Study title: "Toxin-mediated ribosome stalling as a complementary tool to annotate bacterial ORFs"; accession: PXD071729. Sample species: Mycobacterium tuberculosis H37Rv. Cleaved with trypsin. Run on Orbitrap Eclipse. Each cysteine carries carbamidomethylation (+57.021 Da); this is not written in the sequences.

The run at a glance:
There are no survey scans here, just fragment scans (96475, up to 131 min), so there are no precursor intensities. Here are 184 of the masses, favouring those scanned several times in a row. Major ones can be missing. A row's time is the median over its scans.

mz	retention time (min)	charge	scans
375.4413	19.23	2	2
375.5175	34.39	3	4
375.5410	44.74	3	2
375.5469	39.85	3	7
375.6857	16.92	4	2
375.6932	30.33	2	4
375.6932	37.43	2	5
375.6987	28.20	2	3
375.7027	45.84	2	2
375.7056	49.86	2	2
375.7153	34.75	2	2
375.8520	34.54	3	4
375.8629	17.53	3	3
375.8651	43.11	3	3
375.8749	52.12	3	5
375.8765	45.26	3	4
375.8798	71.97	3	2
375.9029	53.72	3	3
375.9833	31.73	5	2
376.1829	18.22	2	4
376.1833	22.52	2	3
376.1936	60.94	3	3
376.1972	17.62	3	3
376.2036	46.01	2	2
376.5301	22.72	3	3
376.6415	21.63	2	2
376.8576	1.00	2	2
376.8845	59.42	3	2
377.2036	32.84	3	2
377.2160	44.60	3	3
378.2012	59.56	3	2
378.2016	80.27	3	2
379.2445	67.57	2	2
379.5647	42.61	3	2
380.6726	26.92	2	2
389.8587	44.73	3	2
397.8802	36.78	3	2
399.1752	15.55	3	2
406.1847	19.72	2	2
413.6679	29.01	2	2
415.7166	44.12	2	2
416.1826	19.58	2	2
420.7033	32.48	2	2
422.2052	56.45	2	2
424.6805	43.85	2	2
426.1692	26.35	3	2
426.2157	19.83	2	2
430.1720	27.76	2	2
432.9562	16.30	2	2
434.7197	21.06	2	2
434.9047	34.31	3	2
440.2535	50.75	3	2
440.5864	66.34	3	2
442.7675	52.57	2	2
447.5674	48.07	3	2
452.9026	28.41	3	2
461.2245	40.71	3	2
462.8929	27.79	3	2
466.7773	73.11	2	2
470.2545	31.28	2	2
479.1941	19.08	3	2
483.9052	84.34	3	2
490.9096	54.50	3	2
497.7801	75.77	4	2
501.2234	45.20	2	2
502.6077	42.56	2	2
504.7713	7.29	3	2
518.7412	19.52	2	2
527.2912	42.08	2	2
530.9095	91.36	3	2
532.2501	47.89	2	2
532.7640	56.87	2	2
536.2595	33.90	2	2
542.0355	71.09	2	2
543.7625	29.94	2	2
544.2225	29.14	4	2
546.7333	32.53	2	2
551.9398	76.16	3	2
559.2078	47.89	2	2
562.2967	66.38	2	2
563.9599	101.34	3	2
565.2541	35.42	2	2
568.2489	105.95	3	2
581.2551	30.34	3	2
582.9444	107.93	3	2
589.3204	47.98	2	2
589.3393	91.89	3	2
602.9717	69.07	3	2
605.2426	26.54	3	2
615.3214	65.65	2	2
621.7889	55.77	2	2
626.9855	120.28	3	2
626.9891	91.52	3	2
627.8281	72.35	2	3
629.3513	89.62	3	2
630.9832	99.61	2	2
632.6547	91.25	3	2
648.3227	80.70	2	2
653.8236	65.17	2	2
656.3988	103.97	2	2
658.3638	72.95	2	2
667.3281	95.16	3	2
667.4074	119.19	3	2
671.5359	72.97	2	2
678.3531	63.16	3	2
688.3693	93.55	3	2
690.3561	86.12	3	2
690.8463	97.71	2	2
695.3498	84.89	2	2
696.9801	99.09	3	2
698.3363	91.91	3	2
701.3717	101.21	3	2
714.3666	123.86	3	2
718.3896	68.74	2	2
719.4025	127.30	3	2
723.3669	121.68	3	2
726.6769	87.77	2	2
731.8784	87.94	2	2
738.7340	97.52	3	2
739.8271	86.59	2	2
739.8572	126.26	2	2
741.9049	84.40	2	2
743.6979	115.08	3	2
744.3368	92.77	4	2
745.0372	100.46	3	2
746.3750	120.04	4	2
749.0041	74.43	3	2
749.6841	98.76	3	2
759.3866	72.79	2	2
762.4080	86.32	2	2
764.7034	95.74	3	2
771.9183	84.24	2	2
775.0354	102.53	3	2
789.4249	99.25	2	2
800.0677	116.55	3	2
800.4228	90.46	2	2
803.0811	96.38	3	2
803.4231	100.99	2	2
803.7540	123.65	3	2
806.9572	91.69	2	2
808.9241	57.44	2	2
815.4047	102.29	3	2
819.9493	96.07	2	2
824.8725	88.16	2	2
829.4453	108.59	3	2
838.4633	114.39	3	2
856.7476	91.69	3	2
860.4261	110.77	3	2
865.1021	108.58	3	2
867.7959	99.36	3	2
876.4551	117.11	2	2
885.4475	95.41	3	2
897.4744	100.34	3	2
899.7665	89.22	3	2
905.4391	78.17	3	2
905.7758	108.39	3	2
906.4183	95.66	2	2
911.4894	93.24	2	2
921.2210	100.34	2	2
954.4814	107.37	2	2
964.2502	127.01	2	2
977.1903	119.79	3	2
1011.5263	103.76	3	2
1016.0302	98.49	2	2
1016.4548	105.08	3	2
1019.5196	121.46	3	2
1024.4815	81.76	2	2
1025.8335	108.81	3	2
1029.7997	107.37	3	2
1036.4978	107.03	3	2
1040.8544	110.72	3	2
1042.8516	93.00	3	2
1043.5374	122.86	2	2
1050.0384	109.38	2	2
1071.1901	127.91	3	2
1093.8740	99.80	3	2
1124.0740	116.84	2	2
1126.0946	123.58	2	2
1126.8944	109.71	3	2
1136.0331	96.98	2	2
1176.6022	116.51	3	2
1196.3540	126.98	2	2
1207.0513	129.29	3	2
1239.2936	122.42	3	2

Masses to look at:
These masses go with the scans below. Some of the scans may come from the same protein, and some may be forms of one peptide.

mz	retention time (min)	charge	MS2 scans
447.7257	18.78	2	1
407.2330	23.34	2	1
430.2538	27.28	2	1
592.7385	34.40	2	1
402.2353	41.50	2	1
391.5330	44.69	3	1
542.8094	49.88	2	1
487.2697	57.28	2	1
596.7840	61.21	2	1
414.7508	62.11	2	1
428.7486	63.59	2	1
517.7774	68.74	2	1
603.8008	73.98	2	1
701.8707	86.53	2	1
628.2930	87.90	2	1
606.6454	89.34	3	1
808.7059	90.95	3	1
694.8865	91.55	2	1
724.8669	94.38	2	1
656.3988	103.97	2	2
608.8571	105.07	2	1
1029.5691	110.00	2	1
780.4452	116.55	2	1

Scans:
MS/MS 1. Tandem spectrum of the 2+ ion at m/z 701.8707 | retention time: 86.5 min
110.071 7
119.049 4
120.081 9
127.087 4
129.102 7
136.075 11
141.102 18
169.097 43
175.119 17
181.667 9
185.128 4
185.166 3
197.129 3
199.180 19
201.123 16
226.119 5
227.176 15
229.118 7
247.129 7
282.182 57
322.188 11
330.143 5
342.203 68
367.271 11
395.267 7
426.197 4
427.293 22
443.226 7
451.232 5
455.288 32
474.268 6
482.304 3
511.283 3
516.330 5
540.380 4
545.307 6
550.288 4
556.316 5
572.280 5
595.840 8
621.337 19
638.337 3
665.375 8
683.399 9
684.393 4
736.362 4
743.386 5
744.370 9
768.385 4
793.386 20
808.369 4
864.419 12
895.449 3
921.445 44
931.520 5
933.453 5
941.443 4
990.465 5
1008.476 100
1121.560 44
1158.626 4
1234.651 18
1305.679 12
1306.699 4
Annotation:
y1 +R 175.12
y2 +F 322.19
y3 +E 451.23
y5 +AV 621.34
y6 +D 736.36
y7 +G 793.39
y8 +A 864.42
y9 +G 921.45
y10 +S 1008.48
y11 +L 1121.56
y12 +L 1234.65
y13 +A 1305.68
b2 +PA 169.10
b3 +L 282.18
b4 +L 395.27
b5 +S 482.30
y10-H2O 990.47
a2 141.10
a4 367.27
internal AL 185.13
internal LL-CO 199.18
internal LS 201.12
internal LL 227.18
internal VE 229.12
imm F 120.08
Candidate peptides:
- PALLSGAGDAVEFR: near certain

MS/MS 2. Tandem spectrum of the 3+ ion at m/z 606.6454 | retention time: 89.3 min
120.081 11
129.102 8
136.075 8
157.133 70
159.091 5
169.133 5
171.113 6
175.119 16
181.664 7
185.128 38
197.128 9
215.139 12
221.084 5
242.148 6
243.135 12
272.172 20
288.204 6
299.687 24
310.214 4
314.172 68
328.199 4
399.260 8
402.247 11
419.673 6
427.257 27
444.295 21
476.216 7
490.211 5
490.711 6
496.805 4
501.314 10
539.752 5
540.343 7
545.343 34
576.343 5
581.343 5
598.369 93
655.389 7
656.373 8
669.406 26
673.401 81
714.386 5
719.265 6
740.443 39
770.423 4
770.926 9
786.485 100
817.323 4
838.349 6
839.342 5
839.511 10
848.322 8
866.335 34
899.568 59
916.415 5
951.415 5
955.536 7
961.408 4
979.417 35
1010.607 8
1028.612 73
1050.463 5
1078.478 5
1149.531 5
Annotation:
y1 +R 175.12
y3 +LN 402.25
y4 +V 501.31
y5 +P 598.37
y5 2+ 299.69
y6 +A 669.41
y7 +A 740.44
y8 +V 839.51
b6 719.27
b7 +F 866.34
b8 +L 979.42
b8 2+ 490.21
b9 +V 1078.48
b9 2+ 539.75
b10 +A 1149.53
y5-NH3 581.34
b7-H2O 848.32
b8-H2O 961.41
internal VAA 242.15
internal PVL 310.21
imm F 120.08
imm Y 136.08
Candidate peptides:
- YTHSDDFLVAAPVLNR: near certain
Further peaks fit a co-eluting peptide: AIEILQTGVIR (2+), giving b2 185.13, y2 288.20, b3 314.17, b4 427.26, y4 444.30, b5 540.34, y5 545.34, y6 673.40, y7 786.49, y8 899.57, y9 1028.61

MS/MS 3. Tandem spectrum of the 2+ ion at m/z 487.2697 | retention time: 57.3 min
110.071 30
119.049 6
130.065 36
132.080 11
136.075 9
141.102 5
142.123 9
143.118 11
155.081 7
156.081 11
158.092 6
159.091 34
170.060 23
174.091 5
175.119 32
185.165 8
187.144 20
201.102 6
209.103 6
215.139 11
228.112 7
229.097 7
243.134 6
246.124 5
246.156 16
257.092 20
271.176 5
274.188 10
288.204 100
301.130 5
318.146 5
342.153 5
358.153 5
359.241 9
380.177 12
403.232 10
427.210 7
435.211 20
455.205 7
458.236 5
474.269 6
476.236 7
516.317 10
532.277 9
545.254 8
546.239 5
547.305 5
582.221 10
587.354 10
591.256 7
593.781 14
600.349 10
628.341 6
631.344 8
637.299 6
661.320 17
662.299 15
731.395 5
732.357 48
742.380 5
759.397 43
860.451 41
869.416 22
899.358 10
Annotation:
y1 +R 175.12
y2 +A 246.16
y3 +L 359.24
y4 +D 474.27
y5 +I 587.35
y7 +GD 759.40
y8 +T 860.45
b2 +IT 215.14
y1-NH3 158.09
y7-NH3 742.38
a2 187.14
Candidate peptides:
- ITGDIDLAR: near certain
Further peaks fit a co-eluting peptide: WSPGYHAEEDLR (3+), giving y2 288.20, y3 403.23, y4 532.28, b5 591.26, y5 661.32, y6 732.36, y7 869.42

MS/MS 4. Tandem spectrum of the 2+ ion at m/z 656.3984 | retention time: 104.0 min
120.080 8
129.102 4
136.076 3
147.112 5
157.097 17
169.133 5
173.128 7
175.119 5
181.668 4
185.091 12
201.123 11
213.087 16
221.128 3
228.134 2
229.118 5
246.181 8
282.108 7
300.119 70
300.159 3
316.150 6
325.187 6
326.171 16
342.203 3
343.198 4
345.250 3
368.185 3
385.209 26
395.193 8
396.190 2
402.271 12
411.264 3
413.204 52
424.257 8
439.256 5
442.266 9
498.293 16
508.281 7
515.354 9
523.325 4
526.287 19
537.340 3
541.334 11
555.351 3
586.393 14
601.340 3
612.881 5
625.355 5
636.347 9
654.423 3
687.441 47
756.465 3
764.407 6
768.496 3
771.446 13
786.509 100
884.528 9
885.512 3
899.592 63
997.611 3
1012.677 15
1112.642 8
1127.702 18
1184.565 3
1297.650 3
Annotation:
y1 +K 147.11
y2 +V 246.18
y3 +V 345.25
y4 +G 402.27
y5 +L 515.35
y6 +A 586.39
y7 +T 687.44
y8 +V 786.51
y9 +I 899.59
y10 +L 1012.68
y11 +D 1127.70
y12 2+ +P 612.88
b2 +SP 185.09
b3 +D 300.12
b4 +L 413.20
b5 +I 526.29
b6 +V 625.36
y1-H2O 129.10
y8-H2O 768.50
y11-H2O 2+ 555.35
b3-H2O 282.11
b4-H2O 395.19
b5-H2O 508.28
a2 157.10
a4 385.21
a5 498.29
internal PD 213.09
internal DL 229.12
internal PDL 326.17
internal DLI 342.20
internal TALG 343.20
internal PDLI 439.26
Candidate peptides:
- SPDLIVTALGVVK: near certain
Further peaks fit a co-eluting peptide: SIDLINQLAGLR (2+), giving y1 175.12, b2 201.12, b3 316.15, y7 771.45, y8 884.53, y9 997.61, y10 1112.64

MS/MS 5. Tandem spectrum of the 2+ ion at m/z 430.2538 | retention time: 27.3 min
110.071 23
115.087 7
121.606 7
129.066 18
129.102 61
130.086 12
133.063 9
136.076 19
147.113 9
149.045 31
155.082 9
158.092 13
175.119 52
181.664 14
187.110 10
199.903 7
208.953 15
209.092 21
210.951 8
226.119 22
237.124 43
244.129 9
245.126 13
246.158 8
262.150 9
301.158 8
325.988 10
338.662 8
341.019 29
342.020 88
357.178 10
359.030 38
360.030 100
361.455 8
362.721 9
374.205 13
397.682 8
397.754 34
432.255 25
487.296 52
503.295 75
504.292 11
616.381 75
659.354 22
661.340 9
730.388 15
Annotation:
y1 +R 175.12
y2 +S 262.15
y4 +AV 432.26
y5 +A 503.30
y6 +L 616.38
b2 +DK 244.13
y1-NH3 158.09
y2-NH3 245.13
b2-H2O 226.12
Candidate peptides:
- DKLAAVSR: near certain

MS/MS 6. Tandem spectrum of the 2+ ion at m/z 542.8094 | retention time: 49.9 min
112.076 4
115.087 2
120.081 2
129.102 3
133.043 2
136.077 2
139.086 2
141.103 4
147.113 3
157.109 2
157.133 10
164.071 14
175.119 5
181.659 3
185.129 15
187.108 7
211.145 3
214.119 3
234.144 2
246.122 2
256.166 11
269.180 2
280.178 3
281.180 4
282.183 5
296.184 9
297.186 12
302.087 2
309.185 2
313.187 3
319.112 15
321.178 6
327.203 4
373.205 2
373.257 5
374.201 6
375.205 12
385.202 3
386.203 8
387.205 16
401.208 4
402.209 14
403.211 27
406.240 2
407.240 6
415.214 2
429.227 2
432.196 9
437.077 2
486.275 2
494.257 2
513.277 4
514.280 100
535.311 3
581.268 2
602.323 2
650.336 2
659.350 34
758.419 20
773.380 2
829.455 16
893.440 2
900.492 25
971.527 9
Annotation:
y1 +R 175.12
y3 +VV 373.26
y5 +ND 602.32
y6 +G 659.35
y7 +V 758.42
y8 +A 829.46
y9 +A 900.49
y10 +A 971.53
b2 +IA 185.13
b3 +A 256.17
b4 +A 327.20
y1-H2O 157.11
a2 157.13
internal AAA 214.12
internal AAAV 313.19
Candidate peptides:
- IAAAVGNDVVR: near certain

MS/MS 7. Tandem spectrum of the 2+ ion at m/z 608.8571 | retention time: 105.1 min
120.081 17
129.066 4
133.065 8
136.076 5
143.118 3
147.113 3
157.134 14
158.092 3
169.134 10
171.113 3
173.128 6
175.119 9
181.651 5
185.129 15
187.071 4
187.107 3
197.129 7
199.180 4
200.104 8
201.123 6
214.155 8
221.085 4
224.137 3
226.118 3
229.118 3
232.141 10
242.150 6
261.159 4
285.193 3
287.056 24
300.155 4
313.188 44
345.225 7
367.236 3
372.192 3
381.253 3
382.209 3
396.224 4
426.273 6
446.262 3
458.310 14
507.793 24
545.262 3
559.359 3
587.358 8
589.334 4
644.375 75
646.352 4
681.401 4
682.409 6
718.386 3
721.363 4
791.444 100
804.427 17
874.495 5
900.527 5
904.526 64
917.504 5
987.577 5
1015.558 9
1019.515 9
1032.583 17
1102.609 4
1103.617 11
Annotation:
y1 +R 175.12
y2 +G 232.14
y3 +L 345.23
y4 +L 458.31
y5 +E 587.36
y6 +G 644.38
y7 +F 791.44
y7 2+ 396.22
y8 +L 904.53
y9 +Q 1032.58
y10 +A 1103.62
b2 +LA 185.13
b3 +Q 313.19
b4 +L 426.27
y1-NH3 158.09
y9-NH3 1015.56
y9-H2O 2+ 507.79
a2 157.13
a3 285.19
internal LG-CO 143.12
internal LG 171.11
internal GE 187.07
internal AQ 200.10
internal QL-CO 214.16
internal QL 242.15
internal LF 261.16
internal GEL 300.16
imm F 120.08
Candidate peptides:
- LAQLFGELLGR: near certain

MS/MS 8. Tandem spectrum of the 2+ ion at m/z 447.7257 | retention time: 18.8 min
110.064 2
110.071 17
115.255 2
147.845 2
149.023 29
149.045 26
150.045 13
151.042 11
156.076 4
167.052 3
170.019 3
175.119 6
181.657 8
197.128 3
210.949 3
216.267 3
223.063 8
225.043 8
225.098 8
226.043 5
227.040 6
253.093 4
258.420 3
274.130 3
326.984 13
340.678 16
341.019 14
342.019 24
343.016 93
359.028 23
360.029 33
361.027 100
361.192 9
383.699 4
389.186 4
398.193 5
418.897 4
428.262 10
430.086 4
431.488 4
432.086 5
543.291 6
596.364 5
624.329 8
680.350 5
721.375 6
Annotation:
y1 +R 175.12
y4 +GPV 428.26
y5 +D 543.29
y6 +H 680.35
y6 2+ 340.68
y7 2+ +D 398.19
y7-H2O 2+ 389.19
imm H 110.07
Candidate peptides:
- VDHDGPVR: very likely

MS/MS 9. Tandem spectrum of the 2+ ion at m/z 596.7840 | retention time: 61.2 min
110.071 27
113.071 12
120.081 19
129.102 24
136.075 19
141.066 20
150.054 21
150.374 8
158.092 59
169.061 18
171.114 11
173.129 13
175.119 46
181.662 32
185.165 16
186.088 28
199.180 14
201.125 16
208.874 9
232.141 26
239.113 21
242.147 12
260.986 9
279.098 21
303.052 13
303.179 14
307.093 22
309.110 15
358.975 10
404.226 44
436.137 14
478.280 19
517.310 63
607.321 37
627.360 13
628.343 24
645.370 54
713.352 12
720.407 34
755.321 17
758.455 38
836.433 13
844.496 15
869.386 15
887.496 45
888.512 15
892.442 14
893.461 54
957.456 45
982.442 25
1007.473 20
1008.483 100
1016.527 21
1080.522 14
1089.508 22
Annotation:
y1 +R 175.12
y2 +G 232.14
y4 +FV 478.28
y5 +E 607.32
y6 +I 720.41
y8 +GD 892.44
y9 +D 1007.47
b2 +NA 186.09
b2-NH3 169.06
a2 158.09
imm F 120.08
Candidate peptides:
- NADGDIEFVGR: near certain

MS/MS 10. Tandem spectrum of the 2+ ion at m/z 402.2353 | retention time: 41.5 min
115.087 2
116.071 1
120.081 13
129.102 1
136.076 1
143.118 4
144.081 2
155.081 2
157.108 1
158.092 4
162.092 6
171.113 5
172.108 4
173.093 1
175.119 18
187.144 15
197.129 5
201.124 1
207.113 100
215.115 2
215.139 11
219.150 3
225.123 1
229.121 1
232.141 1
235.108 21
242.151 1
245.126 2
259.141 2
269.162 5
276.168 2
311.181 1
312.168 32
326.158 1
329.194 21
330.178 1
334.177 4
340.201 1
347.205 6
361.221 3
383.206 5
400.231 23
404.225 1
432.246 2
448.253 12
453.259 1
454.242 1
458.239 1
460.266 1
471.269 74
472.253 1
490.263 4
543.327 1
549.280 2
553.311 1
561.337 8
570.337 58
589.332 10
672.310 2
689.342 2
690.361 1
Annotation:
y1 +R 175.12
y2 +T 276.17
y3 +A 347.21
y4 +T 448.25
y5 +L 561.34
y1-H2O 157.11
y1-NH3 158.09
y2-NH3 259.14
y3-H2O 329.19
y3-NH3 330.18
y5-H2O 543.33
b2-H2O 225.12
a2 215.14
Candidate peptides:
- ELLTATR: very likely
Further peaks fit a co-eluting peptide: SFVAAPGR (2+), giving y2 232.14, b2 235.11, b3 334.18, y4 400.23, y5 471.27, y6 570.34

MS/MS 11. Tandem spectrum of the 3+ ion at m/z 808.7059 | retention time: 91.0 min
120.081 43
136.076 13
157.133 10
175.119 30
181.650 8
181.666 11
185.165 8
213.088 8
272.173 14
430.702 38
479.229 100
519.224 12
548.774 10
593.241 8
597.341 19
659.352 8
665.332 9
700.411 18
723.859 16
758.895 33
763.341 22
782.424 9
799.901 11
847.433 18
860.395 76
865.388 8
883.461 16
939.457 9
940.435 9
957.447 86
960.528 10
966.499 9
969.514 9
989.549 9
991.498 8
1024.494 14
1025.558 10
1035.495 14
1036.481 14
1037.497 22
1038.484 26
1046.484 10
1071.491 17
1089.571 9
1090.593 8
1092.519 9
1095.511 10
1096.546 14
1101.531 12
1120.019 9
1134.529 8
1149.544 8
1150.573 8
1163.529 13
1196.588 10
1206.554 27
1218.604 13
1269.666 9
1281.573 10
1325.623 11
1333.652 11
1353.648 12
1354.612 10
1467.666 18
Annotation:
y1 +R 175.12
y4 +ECE 593.24
y6 +GI 763.34
y7 +P 860.40
y7 2+ 430.70
y8 +P 957.45
y8 2+ 479.23
y9 +N 1071.49
b9 1035.50
b10 +G 1092.52
b11 +G 1149.54
b12 +G 1206.55
b13 +F 1353.65
b14 +N 1467.67
y8-NH3 940.44
a13 1325.62
internal PD 213.09
imm F 120.08
Candidate peptides:
- VSFGFREPDGGGFNPPGIECER: very likely

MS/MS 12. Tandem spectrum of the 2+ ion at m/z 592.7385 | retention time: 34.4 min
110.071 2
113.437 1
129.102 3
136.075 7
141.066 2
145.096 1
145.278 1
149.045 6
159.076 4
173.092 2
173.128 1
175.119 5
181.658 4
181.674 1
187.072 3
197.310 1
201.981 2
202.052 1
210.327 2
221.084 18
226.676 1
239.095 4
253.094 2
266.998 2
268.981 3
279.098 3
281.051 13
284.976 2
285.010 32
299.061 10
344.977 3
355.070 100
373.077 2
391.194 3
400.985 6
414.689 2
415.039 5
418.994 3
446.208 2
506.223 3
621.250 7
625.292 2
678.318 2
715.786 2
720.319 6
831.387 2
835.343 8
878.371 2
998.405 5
Annotation:
y1 +R 175.12
y3 +TD 391.19
y4 +D 506.22
y5 +D 621.25
y6 +V 720.32
y7 +D 835.34
y8 +Y 998.41
b2 +GE 187.07
a2 159.08
imm Y 136.08
Candidate peptides:
- GEYDVDDTDR: near certain

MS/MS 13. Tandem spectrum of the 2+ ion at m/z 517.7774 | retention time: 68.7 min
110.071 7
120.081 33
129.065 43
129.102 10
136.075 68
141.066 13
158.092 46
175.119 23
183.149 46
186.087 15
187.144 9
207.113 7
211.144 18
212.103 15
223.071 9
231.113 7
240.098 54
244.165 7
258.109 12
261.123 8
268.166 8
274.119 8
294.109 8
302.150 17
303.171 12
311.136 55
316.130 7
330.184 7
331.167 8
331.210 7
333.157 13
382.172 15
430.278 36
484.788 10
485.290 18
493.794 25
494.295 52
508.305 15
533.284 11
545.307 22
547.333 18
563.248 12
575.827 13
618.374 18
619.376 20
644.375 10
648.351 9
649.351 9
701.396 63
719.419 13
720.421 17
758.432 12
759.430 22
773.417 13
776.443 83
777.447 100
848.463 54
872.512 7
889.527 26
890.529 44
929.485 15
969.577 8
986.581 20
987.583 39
Annotation:
y1 +R 175.12
y3 +GV 331.21
y4 +V 430.28
y5 +D 545.31
y6 +V 644.38
y7 +G 701.40
y8 +F 848.46
b2 +NA 186.09
b3 +F 333.16
b3-NH3 316.13
a2 158.09
imm F 120.08
Candidate peptides:
- NAFGVDVGVR via the M+1 peak: near certain

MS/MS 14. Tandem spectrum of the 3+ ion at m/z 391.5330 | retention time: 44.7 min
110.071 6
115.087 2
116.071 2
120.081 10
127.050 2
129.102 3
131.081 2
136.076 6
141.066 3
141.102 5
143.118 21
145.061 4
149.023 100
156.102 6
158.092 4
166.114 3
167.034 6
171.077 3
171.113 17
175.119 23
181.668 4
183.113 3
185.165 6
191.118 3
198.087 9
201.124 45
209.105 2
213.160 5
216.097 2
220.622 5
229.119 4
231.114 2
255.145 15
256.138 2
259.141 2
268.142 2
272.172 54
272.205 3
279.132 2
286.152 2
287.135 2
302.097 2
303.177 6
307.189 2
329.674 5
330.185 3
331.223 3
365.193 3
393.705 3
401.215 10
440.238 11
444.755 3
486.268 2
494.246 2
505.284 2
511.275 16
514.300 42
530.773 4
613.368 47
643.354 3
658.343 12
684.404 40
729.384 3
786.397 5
Annotation:
y1 +R 175.12
y2 +Q 303.18
y3 +H 440.24
y3 2+ 220.62
y4 +A 511.28
y4 2+ 256.14
y5 +F 658.34
y5 2+ 329.67
y6 +A 729.38
y6 2+ 365.19
y7 +G 786.40
y7 2+ 393.71
b2 +DI 229.12
y1-NH3 158.09
y2-NH3 286.15
y4-NH3 494.25
a2 201.12
internal ASG-H2O 198.09
internal ASG 216.10
internal ASGA 287.14
imm H 110.07
imm F 120.08
Candidate peptides:
- DIASGAFAHQR: near certain
Further peaks fit a co-eluting peptide: VAVLEPR (2+), giving b2 171.11, y2 272.17, y3 401.22, y4 514.30, y5 613.37, y6 684.40

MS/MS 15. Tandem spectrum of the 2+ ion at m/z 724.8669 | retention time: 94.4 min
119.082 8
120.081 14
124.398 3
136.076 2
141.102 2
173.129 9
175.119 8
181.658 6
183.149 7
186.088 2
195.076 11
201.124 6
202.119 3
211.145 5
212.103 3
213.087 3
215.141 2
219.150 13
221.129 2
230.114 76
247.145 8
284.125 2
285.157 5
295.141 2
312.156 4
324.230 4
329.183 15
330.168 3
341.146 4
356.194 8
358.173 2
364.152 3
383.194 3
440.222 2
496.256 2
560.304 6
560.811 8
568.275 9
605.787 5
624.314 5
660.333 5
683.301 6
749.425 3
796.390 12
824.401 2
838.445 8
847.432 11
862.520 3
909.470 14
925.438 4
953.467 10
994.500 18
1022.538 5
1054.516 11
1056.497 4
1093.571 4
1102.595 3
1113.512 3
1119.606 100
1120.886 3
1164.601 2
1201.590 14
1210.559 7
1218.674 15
Annotation:
y1 +R 175.12
y4 +AYS 496.26
y5 +Q 624.31
y7 +LT 838.45
y8 +D 953.47
y9 +T 1054.52
y10 +F 1201.59
b2 +VF 247.15
a2 219.15
imm F 120.08
imm Y 136.08
Candidate peptides:
- VFFTDLTQAYSR via the M+1 peak: very likely

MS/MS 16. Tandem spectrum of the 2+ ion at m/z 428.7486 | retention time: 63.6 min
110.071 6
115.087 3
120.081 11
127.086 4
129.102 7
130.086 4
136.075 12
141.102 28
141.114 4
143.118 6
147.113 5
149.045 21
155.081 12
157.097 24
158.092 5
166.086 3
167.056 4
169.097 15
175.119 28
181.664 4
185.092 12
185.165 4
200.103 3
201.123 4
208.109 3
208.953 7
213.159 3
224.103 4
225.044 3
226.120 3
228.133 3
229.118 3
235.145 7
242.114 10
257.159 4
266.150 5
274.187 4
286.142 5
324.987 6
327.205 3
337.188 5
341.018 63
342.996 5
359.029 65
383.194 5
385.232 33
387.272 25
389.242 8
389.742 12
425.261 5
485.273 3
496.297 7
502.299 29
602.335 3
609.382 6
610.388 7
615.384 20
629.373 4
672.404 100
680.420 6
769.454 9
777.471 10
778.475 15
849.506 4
Annotation:
y1 +R 175.12
y2 +V 274.19
y3 +L 387.27
y4 +D 502.30
y5 +L 615.38
y6 +G 672.40
y7 +P 769.45
y7 2+ 385.23
b2 +SP 185.09
b3 +G 242.11
y1-NH3 158.09
y2-NH3 257.16
y4-NH3 485.27
b3-H2O 224.10
b4-H2O 337.19
a2 157.10
internal PG-CO 127.09
internal PG 155.08
internal LV-CO 185.17
internal LD-CO 201.12
internal LV 213.16
internal LD 229.12
internal GLD 286.14
internal PGLD 383.19
Candidate peptides:
- SPGLDLVR: near certain

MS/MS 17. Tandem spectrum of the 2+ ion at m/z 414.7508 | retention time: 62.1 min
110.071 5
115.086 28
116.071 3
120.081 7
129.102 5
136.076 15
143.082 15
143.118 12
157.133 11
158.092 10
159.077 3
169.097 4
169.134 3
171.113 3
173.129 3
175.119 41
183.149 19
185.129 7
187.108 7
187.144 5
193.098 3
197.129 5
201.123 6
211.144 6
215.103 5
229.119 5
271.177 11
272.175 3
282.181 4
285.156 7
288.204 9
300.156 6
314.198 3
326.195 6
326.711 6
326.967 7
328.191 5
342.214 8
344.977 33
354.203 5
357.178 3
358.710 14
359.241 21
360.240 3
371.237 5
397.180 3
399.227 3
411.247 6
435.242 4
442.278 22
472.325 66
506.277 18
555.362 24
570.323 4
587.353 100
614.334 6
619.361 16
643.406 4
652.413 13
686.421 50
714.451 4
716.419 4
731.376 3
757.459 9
Annotation:
y1 +R 175.12
y2 +L 288.20
y3 +A 359.24
y4 +L 472.33
y5 +D 587.35
y6 +V 686.42
y7 +A 757.46
b2 +AA 143.08
b4 +VD 357.18
y1-NH3 158.09
y2-NH3 271.18
y3-NH3 342.21
y5-NH3 570.32
a2 115.09
internal AV-CO 143.12
internal LA-CO 157.13
internal AV 171.11
internal LA 185.13
internal VD-CO 187.11
internal DL-CO 201.12
internal VD 215.10
internal DL 229.12
internal DLA 300.16
internal AVDL 399.23
Candidate peptides:
- AAVDLALR: near certain

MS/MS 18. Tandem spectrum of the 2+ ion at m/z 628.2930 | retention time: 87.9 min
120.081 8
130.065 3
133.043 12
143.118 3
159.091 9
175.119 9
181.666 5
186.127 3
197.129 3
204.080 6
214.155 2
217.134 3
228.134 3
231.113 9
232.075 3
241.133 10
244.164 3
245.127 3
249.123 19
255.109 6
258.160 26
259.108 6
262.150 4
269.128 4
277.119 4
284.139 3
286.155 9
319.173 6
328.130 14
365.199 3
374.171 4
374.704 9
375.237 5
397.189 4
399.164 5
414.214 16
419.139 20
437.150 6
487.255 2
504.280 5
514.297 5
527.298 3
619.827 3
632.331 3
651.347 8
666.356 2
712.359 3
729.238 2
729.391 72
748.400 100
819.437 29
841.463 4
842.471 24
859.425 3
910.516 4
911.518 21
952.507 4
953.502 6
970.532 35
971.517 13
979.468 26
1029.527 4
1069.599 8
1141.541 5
Annotation:
y1 +R 175.12
y2 +S 262.15
y3 +L 375.24
y4 +E 504.28
y5 +F 651.35
y6 +P 748.40
y6 2+ 374.70
y7 +A 819.44
y8 +C 979.47
b2 +EF 277.12
b3 +C 437.15
y2-NH3 245.13
y4-NH3 487.26
b2-H2O 259.11
b3-H2O 419.14
a2 249.12
internal PFE 374.17
imm F 120.08
imm C(cam) 133.04
Candidate peptides:
- EFCAPFELSR: near certain
Further peaks fit a co-eluting peptide: WVQLPLAEGSR (2+), giving b2 286.16, y3 319.17, b3 414.21, b4 527.30, y7 729.39, y8 842.47, y9 970.53, y10 1069.60

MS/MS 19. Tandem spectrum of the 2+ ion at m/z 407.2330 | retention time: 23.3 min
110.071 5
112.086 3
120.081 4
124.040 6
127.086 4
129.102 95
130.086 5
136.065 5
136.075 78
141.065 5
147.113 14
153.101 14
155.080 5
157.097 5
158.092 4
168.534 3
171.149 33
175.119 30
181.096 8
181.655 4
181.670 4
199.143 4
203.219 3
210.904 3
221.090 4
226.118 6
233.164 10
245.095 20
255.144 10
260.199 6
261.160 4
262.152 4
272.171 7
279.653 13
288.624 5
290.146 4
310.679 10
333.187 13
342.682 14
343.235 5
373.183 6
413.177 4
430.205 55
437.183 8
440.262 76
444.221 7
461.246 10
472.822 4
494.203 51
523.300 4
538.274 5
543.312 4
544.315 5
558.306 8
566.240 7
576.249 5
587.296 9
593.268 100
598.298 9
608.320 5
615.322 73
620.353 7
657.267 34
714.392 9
Annotation:
y1 +R 175.12
y3 +GT 333.19
y4 +Q 461.25
y5 +P 558.31
y5 2+ 279.65
y6 +G 615.32
y7 +V 714.39
b2 +VV 199.14
y1-NH3 158.09
y4-NH3 444.22
y6-NH3 598.30
a2 171.15
imm R-NH3 112.09
Candidate peptides:
- VVGPQGTR: near certain

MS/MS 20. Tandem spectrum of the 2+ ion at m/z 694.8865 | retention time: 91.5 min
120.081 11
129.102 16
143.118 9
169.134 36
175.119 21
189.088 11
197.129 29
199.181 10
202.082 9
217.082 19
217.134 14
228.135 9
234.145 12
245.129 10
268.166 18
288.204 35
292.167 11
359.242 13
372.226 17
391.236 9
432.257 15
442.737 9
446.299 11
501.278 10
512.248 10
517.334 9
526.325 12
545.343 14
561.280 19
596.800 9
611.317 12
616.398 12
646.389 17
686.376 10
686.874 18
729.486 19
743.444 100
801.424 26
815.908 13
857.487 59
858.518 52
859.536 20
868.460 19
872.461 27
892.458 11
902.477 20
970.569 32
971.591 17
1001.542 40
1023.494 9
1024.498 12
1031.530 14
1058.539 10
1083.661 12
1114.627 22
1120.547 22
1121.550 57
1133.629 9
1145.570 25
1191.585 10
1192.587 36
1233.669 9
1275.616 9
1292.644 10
Annotation:
y2 +SK 234.15
y4 +LV 446.30
y5 +A 517.33
y6 +V 616.40
y7 +I 729.49
y8 +E 858.52
b2 +TD 217.08
y1-H2O 129.10
a2 189.09
precursor-NH3 2+ 686.38
Candidate peptides:
- TDSNIEIVALVSK: very likely
Further peaks fit a co-eluting peptide: YKVPANASAVILNPTLVASR (3+), giving y1 175.12, b2 292.17, b3 391.24, y4 432.26, y5 545.34, y6 646.39, y7 743.44, y8 857.49, b9 902.48, y9 970.57, b10 1001.54, b11 1114.63

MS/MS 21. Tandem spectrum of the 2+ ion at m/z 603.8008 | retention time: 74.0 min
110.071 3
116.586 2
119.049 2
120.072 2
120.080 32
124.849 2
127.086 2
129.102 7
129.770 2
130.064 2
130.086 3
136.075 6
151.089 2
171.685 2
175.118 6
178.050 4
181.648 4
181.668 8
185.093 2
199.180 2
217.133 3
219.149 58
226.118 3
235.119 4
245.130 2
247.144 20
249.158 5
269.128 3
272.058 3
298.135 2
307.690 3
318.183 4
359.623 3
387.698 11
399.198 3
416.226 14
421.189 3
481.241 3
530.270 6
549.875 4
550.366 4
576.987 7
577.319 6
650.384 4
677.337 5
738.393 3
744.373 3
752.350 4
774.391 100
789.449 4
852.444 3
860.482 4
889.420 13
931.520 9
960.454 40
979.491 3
Annotation:
y1 +R 175.12
y4 +PGS 416.23
y7 +PFN 774.39
y7 2+ 387.70
y8 +D 889.42
y9 +A 960.45
b2 +FV 247.14
b3 +A 318.18
b5 +DP 530.27
b6 +F 677.34
y4-NH3 399.20
a2 219.15
internal PF-CO 217.13
internal PF 245.13
imm F 120.08
Candidate peptides:
- FVADPFNPGSR: near certain

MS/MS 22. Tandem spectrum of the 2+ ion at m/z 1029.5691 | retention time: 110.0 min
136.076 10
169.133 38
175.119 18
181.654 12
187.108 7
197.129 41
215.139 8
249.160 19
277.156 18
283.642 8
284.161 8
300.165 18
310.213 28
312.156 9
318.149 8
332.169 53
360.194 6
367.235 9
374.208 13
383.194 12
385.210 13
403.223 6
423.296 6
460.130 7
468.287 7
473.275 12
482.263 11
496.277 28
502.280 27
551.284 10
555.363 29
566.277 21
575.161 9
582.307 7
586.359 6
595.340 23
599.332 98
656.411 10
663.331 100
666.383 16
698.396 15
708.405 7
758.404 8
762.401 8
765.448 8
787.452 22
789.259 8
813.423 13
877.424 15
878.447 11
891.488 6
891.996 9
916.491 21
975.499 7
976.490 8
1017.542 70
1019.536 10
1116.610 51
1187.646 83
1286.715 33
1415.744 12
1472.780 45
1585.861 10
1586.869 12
Annotation: no ion series assigned
Candidate peptides: not identified

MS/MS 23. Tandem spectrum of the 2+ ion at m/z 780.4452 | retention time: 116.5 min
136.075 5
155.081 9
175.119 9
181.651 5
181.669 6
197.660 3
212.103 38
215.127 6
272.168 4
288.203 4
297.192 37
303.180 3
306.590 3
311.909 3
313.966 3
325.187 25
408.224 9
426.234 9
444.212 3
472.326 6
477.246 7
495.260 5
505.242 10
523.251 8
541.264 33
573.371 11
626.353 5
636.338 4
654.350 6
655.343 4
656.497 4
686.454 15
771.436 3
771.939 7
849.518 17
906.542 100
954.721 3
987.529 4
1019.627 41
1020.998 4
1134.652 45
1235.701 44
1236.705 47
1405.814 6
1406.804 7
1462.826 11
Annotation:
y1 +R 175.12
y2 +L 288.20
y4 +AL 472.33
y5 +T 573.37
y6 +L 686.45
y7 +Y 849.52
y8 +G 906.54
y9 +I 1019.63
y10 +D 1134.65
y11 +T 1235.70
y13 +GL 1405.81
y14 +G 1462.83
b2 +PG 155.08
b3 +G 212.10
b4 +L 325.19
b5 +T 426.23
b6 +D 541.26
b7 +I 654.35
b5-H2O 408.22
b6-H2O 523.25
b7-H2O 636.34
a4 297.19
a7 626.35
precursor-H2O 2+ 771.44
imm Y 136.08
y11 13C 1236.71
Candidate peptides:
- PGGLTDIGYLTALLR: near certain

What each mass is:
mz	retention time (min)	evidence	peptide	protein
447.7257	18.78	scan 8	VDHDGPVR	Peptide synthetase (Q7D791)
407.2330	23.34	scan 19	VVGPQGTR	Peptide synthetase (Q7D791)
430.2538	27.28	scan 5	DKLAAVSR	Peptide synthetase (Q7D791)
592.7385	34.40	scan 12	GEYDVDDTDR	Peptide synthetase (Q7D791)
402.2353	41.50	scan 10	ELLTATR	Peptide synthetase (Q7D791)
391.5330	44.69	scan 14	DIASGAFAHQR	Peptide synthetase (Q7D791)
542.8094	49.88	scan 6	IAAAVGNDVVR	Rv0004
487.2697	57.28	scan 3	ITGDIDLAR	Peptide synthetase (Q7D791)
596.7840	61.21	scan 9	NADGDIEFVGR	Peptide synthetase (Q7D791)
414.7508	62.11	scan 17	AAVDLALR	vapB11
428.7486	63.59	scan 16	SPGLDLVR	Rv0004
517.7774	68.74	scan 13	NAFGVDVGVR via the M+1 peak	Peptide synthetase (Q7D791)
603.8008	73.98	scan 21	FVADPFNPGSR	Peptide synthetase (Q7D791)
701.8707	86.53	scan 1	PALLSGAGDAVEFR	Peptide synthetase (Q7D791)
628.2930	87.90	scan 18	EFCAPFELSR	Peptide synthetase (Q7D791)
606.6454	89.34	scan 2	YTHSDDFLVAAPVLNR	Peptide synthetase (Q7D791)
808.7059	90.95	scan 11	VSFGFREPDGGGFNPPGIECER	Peptide synthetase (Q7D791)
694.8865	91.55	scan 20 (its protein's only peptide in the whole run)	TDSNIEIVALVSK	Conserved protein (V5QQR7) (rests on one peptide)
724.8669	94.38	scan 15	VFFTDLTQAYSR via the M+1 peak	Peptide synthetase (Q7D791)
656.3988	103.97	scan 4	SPDLIVTALGVVK	Peptide synthetase (Q7D791)
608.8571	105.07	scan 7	LAQLFGELLGR	Peptide synthetase (Q7D791)
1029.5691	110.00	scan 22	no label	-
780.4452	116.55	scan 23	PGGLTDIGYLTALLR	Peptide synthetase (Q7D791)

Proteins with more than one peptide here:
- Scans 1, 2, 3, 4, 5, 7, 8, 9, 10, 11, 12, 13, 14, 15, 18, 19, 21 and 23: 18 peptides of Peptide synthetase (MT2448, Q7D791). These scans cover residues 127-135, 198-207, 241-252, 349-364, 393-410, 434-455, 604-616, 707-716, 747-761, 834-841, 894-904, 915-925, 1050-1060, 1088-1097, 1127-1134, 1341-1354 and 1361-1368 of its 1787 residues.
- Scans 6 and 16: 2 peptides of UPF0232 protein Rv0004 (Rv0004, P9WFL1). These scans cover residues 19-26 and 148-158 of its 187 residues.